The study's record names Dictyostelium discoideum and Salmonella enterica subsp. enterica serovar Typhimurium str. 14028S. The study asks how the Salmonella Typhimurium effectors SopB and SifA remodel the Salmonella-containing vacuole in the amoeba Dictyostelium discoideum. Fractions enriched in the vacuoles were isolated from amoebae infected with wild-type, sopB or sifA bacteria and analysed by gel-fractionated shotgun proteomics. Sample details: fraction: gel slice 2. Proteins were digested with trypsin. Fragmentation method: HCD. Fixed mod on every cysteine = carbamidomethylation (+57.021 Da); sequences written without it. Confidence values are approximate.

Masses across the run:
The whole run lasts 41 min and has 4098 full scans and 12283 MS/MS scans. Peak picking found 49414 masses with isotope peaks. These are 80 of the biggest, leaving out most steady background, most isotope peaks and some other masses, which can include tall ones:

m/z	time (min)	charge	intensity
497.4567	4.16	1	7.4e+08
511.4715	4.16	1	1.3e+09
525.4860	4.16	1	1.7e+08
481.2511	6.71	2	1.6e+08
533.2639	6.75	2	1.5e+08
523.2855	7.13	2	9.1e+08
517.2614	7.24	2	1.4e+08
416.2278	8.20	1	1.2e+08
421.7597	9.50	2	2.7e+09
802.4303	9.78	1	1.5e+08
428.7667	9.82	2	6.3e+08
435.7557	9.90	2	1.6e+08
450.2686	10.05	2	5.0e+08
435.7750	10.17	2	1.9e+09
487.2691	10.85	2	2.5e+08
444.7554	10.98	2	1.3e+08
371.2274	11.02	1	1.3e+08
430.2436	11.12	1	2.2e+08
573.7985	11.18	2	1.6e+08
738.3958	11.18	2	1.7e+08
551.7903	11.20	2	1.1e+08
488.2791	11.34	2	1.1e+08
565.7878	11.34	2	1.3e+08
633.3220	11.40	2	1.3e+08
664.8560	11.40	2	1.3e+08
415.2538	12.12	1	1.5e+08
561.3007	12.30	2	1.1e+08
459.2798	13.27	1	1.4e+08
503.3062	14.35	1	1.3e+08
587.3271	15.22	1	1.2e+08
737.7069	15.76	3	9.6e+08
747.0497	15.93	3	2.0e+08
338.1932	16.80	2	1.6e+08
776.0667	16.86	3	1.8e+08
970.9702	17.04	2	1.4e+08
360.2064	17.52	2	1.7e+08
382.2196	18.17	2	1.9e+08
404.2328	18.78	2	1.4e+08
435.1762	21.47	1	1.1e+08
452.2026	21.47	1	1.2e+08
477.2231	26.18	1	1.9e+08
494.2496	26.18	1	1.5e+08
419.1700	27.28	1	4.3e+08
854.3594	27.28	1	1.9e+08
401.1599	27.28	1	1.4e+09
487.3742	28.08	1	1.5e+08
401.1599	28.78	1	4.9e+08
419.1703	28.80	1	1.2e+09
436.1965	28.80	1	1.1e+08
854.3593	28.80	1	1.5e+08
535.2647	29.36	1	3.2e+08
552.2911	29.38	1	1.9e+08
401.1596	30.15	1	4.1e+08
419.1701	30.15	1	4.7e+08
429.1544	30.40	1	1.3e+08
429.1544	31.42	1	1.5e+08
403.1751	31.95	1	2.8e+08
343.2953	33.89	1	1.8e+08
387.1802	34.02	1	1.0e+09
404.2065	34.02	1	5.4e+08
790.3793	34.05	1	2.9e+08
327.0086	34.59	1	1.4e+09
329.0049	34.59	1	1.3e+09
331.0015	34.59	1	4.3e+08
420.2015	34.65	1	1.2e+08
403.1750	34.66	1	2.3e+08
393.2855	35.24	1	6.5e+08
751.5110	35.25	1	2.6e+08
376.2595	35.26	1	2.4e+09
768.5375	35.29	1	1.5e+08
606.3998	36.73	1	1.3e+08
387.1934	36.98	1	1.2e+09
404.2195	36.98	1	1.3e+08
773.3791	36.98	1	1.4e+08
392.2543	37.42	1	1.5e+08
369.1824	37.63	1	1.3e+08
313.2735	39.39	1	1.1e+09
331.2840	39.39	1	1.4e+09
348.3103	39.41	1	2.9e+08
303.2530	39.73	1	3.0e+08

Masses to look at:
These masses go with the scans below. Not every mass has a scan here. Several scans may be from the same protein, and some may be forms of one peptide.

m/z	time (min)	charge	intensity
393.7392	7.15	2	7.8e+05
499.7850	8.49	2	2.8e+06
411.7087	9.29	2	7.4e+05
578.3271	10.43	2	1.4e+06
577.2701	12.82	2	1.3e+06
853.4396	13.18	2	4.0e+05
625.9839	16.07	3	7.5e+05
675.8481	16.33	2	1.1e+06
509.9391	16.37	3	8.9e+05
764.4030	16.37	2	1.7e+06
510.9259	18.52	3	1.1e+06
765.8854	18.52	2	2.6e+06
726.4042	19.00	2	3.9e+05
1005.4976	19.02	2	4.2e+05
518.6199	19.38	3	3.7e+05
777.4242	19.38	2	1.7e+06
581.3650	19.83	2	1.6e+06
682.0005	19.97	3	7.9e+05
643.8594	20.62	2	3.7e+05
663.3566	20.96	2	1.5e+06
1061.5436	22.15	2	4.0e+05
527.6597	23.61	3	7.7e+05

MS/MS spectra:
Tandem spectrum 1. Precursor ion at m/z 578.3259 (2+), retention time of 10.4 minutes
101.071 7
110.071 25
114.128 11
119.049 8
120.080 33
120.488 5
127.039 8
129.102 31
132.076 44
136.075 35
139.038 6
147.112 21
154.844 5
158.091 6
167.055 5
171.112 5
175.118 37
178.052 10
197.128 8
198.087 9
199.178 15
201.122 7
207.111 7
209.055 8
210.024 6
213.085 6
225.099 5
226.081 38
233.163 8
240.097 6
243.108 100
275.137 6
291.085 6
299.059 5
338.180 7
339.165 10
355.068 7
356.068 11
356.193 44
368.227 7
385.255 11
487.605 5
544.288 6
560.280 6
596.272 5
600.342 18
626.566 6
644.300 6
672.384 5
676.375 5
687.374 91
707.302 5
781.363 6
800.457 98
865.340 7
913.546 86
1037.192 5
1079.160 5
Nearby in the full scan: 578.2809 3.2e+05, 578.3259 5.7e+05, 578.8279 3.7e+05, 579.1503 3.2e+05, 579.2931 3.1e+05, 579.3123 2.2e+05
Peaks accounted for:
b2: 243.108
y7: 800.457
y6: 687.374
y8: 913.546
b3: 356.193
b2-NH3: 226.081
y1: 175.118
y5: 600.342
y3: 385.255
b3-NH3: 339.165
b3-H2O: 338.180
IS internal: 201.122
y3-NH3: 368.227
immonium Q: 101.071
y1-NH3: 158.091
b2-H2O: 225.099
Candidate peptides:
- NQLISSQPLR [confident, 99%]

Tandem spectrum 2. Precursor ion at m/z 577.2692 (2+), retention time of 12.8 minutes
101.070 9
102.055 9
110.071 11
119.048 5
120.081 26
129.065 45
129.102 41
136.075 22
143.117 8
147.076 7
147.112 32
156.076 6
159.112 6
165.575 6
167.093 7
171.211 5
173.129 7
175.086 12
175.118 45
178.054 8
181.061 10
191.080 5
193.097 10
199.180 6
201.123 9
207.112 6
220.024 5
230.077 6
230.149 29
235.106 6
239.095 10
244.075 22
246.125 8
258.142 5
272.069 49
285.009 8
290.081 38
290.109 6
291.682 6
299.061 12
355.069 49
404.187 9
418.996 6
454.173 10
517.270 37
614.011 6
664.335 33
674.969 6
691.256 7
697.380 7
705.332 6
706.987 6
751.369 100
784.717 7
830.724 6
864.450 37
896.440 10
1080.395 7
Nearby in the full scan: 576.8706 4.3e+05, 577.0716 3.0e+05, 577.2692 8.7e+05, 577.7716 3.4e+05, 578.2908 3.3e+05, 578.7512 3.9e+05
Peaks accounted for:
y6: 751.369
b2-H2O: 272.069
y1: 175.118
b2: 290.081
y7: 864.450
y4: 517.270
y5: 664.335
immonium F: 120.081
a1: 102.055
IS internal: 201.123
y3: 404.187
IS-CO internal: 173.129
SF internal: 235.106
SF-CO internal: 207.112
ND internal: 230.077
Candidate peptides:
- ECISFLNDR [confident, 99%]

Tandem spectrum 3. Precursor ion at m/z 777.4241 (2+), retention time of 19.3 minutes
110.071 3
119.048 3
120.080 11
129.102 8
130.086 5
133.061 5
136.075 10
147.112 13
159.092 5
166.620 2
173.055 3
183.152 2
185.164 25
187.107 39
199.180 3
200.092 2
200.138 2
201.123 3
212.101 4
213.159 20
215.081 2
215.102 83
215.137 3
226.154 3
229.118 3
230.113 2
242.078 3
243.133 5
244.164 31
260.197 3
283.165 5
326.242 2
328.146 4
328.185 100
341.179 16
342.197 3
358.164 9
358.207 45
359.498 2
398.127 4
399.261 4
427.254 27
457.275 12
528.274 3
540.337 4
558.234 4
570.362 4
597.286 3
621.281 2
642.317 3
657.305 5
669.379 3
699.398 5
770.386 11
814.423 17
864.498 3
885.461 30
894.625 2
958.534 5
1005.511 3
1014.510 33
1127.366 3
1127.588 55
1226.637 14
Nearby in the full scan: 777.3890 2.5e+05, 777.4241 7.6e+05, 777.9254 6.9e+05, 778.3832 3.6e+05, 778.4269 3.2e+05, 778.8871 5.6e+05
Peaks accounted for:
b3: 328.185
b2: 215.102
y10: 1127.588
y3: 358.207
a2: 187.107
y9: 1014.510
y2: 244.164
y8: 885.461
b4: 427.254
VL-CO internal: 185.164
VL internal: 213.159
y7: 814.423
y3-NH3: 341.179
y1: 147.112
y4: 457.275
y1-H2O: 129.102
LE internal: 243.133
y6: 699.398
y1-NH3: 130.086
y5: 570.362
b5: 540.337
a4: 399.261
NP internal: 212.101
y2-H2O: 226.154
LE-CO internal: 215.137
b6: 669.379
LVL internal: 326.242
Candidate peptides:
- DVLVLEADELVNPK [confident, 99%]

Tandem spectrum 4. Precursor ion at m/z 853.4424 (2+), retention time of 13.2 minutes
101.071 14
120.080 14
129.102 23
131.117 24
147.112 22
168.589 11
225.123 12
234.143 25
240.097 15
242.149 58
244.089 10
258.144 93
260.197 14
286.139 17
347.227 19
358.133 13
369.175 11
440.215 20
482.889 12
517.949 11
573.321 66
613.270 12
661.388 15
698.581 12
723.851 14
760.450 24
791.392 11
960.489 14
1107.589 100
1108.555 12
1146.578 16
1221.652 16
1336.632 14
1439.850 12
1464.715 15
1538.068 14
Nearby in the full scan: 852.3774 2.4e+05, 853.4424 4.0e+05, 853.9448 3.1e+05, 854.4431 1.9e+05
Peaks accounted for:
y10: 1107.589
b2: 242.149
y2: 234.143
y7: 760.450
y1-H2O: 129.102
y1: 147.112
y3: 347.227
y11: 1221.652
y13: 1464.715
y6: 661.388
immonium Q: 101.071
y13-H2O^2: 723.851
QDN internal: 358.133
b2-NH3: 225.123
Candidate peptides:
- LQQDNPSYVNSIISK [confident, 99%]

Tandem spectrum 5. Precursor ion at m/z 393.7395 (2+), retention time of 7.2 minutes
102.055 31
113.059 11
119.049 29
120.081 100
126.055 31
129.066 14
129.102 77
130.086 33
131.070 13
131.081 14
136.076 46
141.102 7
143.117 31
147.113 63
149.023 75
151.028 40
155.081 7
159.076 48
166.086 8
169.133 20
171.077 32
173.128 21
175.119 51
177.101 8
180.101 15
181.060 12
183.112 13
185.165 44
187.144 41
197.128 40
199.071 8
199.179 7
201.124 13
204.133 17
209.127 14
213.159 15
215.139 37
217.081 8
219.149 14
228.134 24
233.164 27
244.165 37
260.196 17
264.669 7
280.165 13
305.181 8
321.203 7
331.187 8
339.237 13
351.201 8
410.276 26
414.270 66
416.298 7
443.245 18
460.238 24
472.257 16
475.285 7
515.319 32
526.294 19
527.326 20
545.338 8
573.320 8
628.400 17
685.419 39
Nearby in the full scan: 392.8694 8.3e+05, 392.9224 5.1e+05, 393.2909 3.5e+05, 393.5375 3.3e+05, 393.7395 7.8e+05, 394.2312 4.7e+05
Peaks accounted for:
y1-H2O: 129.102
y4: 414.270
y1: 147.113
b2: 159.076
y7: 685.419
a3: 244.165
y1-NH3: 130.086
y5: 515.319
y6: 628.400
y2: 260.196
a2: 131.081
Candidate peptides:
- TGLTPGIK [confident, 99%]

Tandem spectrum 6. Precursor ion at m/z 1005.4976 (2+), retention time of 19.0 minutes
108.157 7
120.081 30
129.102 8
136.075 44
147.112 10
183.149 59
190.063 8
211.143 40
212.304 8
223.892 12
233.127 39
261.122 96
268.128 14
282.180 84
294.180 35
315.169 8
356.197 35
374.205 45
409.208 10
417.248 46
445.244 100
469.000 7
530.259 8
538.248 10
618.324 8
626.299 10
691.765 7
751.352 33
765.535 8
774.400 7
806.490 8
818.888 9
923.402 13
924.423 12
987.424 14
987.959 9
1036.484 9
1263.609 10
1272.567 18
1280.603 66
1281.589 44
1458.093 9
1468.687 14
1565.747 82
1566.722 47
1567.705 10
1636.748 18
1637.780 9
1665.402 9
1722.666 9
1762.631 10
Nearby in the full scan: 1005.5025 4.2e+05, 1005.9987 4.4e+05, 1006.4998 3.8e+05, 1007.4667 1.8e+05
Peaks accounted for:
b4: 445.244
b2: 261.122
PIA internal: 282.180
y14: 1565.747
y11: 1280.603
PI-CO internal: 183.149
a4: 417.248
b3: 374.205
immonium Y: 136.075
PI internal: 211.143
a2: 233.127
y2: 294.180
b3-H2O: 356.197
y6: 751.352
immonium F: 120.081
y15: 1636.748
y13: 1468.687
y8: 923.402
y11-NH3: 1263.609
y3: 409.208
y1: 147.112
y4: 538.248
y9: 1036.484
y15^2: 818.888
PSTPF internal: 530.259
y1-H2O: 129.102
Candidate peptides:
- YPIAPSTPFLGDNVEDFK [confident, 99%]

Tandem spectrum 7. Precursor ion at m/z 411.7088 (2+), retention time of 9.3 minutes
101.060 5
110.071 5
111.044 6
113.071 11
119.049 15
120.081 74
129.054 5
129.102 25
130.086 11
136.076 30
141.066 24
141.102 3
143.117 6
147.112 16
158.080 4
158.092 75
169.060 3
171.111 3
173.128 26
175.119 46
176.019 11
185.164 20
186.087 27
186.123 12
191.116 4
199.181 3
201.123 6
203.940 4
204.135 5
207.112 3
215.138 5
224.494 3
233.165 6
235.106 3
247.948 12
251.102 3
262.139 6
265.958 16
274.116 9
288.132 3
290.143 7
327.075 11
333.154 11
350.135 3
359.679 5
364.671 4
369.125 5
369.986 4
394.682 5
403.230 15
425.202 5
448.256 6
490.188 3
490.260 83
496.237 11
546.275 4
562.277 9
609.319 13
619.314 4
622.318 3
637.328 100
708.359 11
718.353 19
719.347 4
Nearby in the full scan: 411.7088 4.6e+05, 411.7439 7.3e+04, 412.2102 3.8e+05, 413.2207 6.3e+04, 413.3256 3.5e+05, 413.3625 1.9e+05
Peaks accounted for:
y5: 637.328
y4: 490.260
a2: 158.092
immonium F: 120.081
y1: 175.119
b2: 186.087
SL-CO internal: 173.128
y3: 403.230
y6: 708.359
b3: 333.154
y2: 290.143
SL internal: 201.123
y5-H2O: 619.314
FS internal: 235.106
FS-CO internal: 207.112
b2-NH3: 169.060
Candidate peptides:
- NAFSLDR [confident, 99%]

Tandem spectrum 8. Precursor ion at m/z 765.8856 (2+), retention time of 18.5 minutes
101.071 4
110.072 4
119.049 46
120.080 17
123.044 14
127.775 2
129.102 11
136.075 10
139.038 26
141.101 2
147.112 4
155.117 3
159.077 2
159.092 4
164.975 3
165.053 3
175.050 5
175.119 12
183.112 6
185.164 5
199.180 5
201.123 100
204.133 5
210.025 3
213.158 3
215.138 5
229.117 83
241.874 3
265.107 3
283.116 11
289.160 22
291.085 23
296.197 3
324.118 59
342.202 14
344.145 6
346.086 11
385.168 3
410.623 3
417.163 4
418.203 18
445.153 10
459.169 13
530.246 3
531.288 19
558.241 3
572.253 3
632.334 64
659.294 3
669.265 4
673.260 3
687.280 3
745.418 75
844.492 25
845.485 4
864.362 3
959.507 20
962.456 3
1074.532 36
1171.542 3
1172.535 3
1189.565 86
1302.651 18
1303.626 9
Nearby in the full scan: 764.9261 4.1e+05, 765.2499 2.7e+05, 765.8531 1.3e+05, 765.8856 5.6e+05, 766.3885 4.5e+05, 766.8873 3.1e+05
Peaks accounted for:
a2: 201.123
y10: 1189.565
b2: 229.117
y6: 745.418
y5: 632.334
y9: 1074.532
y7: 844.492
y2: 289.160
y8: 959.507
y4: 531.288
y11: 1302.651
y3: 418.203
b3: 342.202
IDDD internal: 459.169
y1: 175.119
DDD internal: 346.086
DDDV internal: 445.153
IDD internal: 344.145
IT internal: 215.138
VI-CO internal: 185.164
b6-H2O: 669.265
y10-NH3: 1172.535
y10-H2O: 1171.542
VI internal: 213.158
b5: 572.253
b6: 687.280
Candidate peptides:
- DLIDDDVITLENR [confident, 99%]

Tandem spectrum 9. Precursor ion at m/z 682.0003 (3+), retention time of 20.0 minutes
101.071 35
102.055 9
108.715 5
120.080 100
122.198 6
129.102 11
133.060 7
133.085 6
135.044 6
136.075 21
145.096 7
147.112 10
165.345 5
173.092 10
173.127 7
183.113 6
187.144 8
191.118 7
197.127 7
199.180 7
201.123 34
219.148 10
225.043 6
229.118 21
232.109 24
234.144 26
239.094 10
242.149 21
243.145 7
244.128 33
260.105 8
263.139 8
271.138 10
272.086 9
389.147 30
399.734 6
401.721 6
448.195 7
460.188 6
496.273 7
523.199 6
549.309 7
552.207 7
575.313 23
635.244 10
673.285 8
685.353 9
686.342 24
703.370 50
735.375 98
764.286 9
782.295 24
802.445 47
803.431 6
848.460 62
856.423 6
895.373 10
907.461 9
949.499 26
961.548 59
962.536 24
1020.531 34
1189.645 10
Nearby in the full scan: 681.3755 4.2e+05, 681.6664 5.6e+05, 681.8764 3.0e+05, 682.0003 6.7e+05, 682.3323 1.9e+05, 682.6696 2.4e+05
Peaks accounted for: none
Candidate peptides: none found

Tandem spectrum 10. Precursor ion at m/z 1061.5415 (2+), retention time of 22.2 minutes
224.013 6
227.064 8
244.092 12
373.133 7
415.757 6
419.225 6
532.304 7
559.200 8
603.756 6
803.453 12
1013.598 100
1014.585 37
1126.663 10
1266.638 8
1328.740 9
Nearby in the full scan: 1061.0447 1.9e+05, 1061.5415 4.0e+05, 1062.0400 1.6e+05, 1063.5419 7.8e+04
Peaks accounted for:
y10: 1013.598
b2: 244.092
y8: 803.453
y11: 1126.663
b2-NH3: 227.064
b5: 559.200
y5: 532.304
b3: 373.133
y4: 419.225
Candidate peptides:
- DQEDAFSTTIPIGTLLNASK with an M+1 precursor [fairly confident, 90%]

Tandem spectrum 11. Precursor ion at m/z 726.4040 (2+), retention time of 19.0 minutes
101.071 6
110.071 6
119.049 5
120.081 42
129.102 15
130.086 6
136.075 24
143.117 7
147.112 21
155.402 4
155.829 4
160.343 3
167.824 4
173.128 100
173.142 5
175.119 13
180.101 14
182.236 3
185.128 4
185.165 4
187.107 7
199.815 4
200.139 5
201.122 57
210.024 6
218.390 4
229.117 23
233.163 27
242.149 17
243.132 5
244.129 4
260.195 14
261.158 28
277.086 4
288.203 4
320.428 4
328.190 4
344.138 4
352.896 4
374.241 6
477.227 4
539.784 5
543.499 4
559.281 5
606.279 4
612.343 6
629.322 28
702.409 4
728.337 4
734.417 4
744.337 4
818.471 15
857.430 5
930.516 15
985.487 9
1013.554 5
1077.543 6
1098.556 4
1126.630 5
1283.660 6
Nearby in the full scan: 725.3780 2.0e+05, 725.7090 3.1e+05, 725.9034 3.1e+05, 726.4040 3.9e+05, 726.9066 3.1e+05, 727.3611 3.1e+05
Peaks accounted for:
immonium F: 120.081
b2: 261.158
a2: 233.163
y1: 147.112
y8: 930.516
y1-H2O: 129.102
y9: 1077.543
b3: 374.241
y1-NH3: 130.086
y9-CH4SO: 1013.554
y6: 702.409
y2-NH3: 244.129
Candidate peptides:
- LFLM[+15.9949]EVNTLLNK with an M+1 precursor [leaning, 70%]

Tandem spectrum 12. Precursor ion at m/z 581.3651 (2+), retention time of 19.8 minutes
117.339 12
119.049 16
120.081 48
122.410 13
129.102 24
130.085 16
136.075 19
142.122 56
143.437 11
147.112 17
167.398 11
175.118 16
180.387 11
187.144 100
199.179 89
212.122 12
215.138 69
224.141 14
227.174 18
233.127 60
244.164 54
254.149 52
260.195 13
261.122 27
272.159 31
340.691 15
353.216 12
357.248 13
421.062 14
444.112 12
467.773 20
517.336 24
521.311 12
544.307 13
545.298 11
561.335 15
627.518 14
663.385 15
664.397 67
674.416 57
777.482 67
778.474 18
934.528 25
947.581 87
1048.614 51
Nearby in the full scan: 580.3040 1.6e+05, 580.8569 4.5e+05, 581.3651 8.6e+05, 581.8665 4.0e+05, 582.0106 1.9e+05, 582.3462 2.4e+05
Peaks accounted for:
a2: 187.144
LL-CO internal: 199.179
y9: 947.581
b2: 215.138
y6: 664.397
y7: 777.482
a3: 244.164
b3-H2O: 254.149
immonium F: 120.081
b3: 272.159
y1-H2O: 129.102
y5: 517.336
LL internal: 227.174
y1: 147.112
y1-NH3: 130.085
y2: 260.195
Candidate peptides:
- ITGLLFGSLIK [confident, 98%]

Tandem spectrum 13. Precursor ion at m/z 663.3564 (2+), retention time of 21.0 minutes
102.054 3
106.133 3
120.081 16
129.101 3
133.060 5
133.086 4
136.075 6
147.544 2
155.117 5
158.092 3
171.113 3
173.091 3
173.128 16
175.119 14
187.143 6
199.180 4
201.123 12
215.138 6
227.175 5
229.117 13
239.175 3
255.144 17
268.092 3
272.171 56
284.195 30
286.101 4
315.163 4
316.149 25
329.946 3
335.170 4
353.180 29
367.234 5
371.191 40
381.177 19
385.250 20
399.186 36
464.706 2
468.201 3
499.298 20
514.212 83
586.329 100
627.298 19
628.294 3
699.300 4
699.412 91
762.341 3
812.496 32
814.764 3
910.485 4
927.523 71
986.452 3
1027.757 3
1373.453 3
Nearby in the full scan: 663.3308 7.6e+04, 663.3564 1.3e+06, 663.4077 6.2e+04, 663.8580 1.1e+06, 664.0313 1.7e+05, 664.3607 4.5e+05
Peaks accounted for:
y5: 586.329
y6: 699.412
b5: 514.212
y8: 927.523
y2: 272.171
a4: 371.191
b4: 399.186
y7: 812.496
SID internal: 316.149
y4: 499.298
b6: 627.298
b4-H2O: 381.177
y2-NH3: 255.144
SI-CO internal: 173.128
y1: 175.119
ID internal: 229.117
SI internal: 201.123
LL internal: 227.175
LSN internal: 315.163
LL-CO internal: 199.180
b3: 286.101
b3-H2O: 268.092
y1-NH3: 158.092
Candidate peptides:
- [-17.0265]-QSSIDLLSNLPR [confident, 99%]

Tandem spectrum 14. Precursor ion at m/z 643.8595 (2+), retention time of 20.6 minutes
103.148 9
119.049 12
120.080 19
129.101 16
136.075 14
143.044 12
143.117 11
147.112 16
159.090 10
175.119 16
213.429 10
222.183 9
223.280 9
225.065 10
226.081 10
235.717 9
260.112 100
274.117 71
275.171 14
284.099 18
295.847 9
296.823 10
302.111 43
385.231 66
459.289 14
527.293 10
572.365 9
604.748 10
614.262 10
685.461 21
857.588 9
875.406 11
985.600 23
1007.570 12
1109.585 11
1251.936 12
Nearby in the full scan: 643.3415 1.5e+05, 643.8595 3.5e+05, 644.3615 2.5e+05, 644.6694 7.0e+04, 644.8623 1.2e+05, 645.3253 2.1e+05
Peaks accounted for:
a2: 274.117
b2: 302.111
y9: 985.600
y6: 685.461
b2-H2O: 284.099
y1: 147.112
y1-H2O: 129.101
y2: 275.171
y4: 459.289
immonium W: 159.090
Candidate peptides:
- DWNSVLLAIQK [fairly confident, 90%]

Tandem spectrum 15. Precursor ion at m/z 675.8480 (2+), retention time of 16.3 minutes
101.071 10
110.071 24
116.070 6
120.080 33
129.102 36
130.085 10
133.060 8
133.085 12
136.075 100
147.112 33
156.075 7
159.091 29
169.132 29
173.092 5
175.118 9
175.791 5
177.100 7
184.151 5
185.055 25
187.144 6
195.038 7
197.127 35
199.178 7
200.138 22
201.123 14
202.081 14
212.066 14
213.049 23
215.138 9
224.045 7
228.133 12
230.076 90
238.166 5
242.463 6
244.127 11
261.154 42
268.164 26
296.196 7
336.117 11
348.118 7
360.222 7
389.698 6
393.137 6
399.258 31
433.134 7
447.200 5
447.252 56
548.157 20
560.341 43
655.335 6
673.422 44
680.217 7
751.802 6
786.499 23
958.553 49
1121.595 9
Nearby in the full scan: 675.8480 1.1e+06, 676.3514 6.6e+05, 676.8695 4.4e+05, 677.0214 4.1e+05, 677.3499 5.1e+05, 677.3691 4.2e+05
Peaks accounted for:
immonium Y: 136.075
b2: 230.076
y4: 447.252
y9: 958.553
y6: 673.422
y5: 560.341
y2: 261.154
y1-H2O: 129.102
y1: 147.112
b2-NH3: 213.049
y7: 786.499
b5-NH3: 548.157
a2: 202.081
LS internal: 201.123
b2-H2O: 212.066
y2-NH3: 244.127
YGD internal: 336.117
y1-NH3: 130.085
y3: 360.222
b4-NH3: 433.134
b3: 393.137
Candidate peptides:
- DNYGDIILSVNK [confident, 99%]

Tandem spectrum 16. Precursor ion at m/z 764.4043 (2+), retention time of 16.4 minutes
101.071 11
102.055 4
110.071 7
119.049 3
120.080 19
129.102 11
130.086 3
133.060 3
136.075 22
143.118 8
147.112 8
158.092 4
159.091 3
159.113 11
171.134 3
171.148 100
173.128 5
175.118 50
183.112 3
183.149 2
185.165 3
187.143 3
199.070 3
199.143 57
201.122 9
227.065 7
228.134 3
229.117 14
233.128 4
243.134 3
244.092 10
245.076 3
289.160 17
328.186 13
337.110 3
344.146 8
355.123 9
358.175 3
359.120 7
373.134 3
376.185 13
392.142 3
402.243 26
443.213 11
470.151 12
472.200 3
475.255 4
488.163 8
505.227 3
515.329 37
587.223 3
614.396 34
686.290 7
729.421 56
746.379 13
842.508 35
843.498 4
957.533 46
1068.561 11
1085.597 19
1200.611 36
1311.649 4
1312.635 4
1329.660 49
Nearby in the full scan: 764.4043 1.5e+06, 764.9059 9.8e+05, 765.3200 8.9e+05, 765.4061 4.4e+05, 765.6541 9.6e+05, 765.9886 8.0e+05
Peaks accounted for:
a2: 171.148
b2: 199.143
y6: 729.421
y1: 175.118
y11: 1329.660
y8: 957.533
y4: 515.329
y10: 1200.611
y7: 842.508
y5: 614.396
y3: 402.243
y9: 1085.597
y2: 289.160
VE internal: 229.117
b3: 328.186
b4: 443.213
immonium Q: 101.071
y9-NH3: 1068.561
DQ internal: 244.092
EDQ-H2O internal: 355.123
VE-CO internal: 201.122
EDQD internal: 488.163
VED internal: 344.146
ED-H2O internal: 227.065
b6: 686.290
DQD internal: 359.120
immonium E: 102.055
y11-NH3: 1312.635
y1-NH3: 158.092
y11-H2O: 1311.649
EDQ internal: 373.134
LN internal: 228.134
ED internal: 245.076
VEDQ internal: 472.200
Candidate peptides:
- VVEDQDIDVLLNR [confident, 99%]

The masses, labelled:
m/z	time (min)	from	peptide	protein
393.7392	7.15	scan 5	TGLTPGIK	gluD
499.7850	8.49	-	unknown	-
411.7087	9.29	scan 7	NAFSLDR	S5 DRBM domain-containing protein (Q54CA5)
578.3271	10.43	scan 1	NQLISSQPLR	Uncharacterized protein (Q75JL4)
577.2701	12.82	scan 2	ECISFLNDR	Uncharacterized protein (Q75JL4)
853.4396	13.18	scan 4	LQQDNPSYVNSIISK	Uncharacterized protein (Q75JL4)
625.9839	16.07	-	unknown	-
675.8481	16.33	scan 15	DNYGDIILSVNK	Uncharacterized protein (Q75JL4)
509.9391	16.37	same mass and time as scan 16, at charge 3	VVEDQDIDVLLNR	S5 DRBM domain-containing protein (Q54CA5)
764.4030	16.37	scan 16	VVEDQDIDVLLNR	S5 DRBM domain-containing protein (Q54CA5)
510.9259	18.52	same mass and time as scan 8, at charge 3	DLIDDDVITLENR	S5 DRBM domain-containing protein (Q54CA5)
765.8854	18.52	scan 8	DLIDDDVITLENR	S5 DRBM domain-containing protein (Q54CA5)
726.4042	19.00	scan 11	LFLM[+15.9949]EVNTLLNK with an M+1 precursor (uncertain)	S5 DRBM domain-containing protein (Q54CA5), if the peptide is right
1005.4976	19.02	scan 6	YPIAPSTPFLGDNVEDFK	S5 DRBM domain-containing protein (Q54CA5)
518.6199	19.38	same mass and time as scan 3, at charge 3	DVLVLEADELVNPK	S5 DRBM domain-containing protein (Q54CA5)
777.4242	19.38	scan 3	DVLVLEADELVNPK	S5 DRBM domain-containing protein (Q54CA5)
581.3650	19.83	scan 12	ITGLLFGSLIK	Uncharacterized protein (Q75JL4)
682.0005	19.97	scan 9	unknown	-
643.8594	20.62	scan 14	DWNSVLLAIQK	S5 DRBM domain-containing protein (Q54CA5)
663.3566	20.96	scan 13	[-17.0265]-QSSIDLLSNLPR	Uncharacterized protein (Q75JL4)
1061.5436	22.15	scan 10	DQEDAFSTTIPIGTLLNASK with an M+1 precursor	Uncharacterized protein (Q75JL4)
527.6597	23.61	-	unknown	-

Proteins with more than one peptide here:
- Scans 1, 2, 4, 10, 12, 13 and 15: 7 peptides of Uncharacterized protein (DG1040, Q75JL4). These scans cover residues 383-397, 798-806, 957-977, 1028-1039, 1219-1238 and 1475-1486 of its 2526 residues.
- Scans 3, 6, 7, 8, 14 and 16: 6 peptides of S5 DRBM domain-containing protein (DDB_G0293090, Q54CA5). These scans cover residues 1347-1359, 1426-1439, 1497-1509, 1795-1801, 1859-1869 and 1954-1971 of its 2007 residues. Scan 11 may belong here too.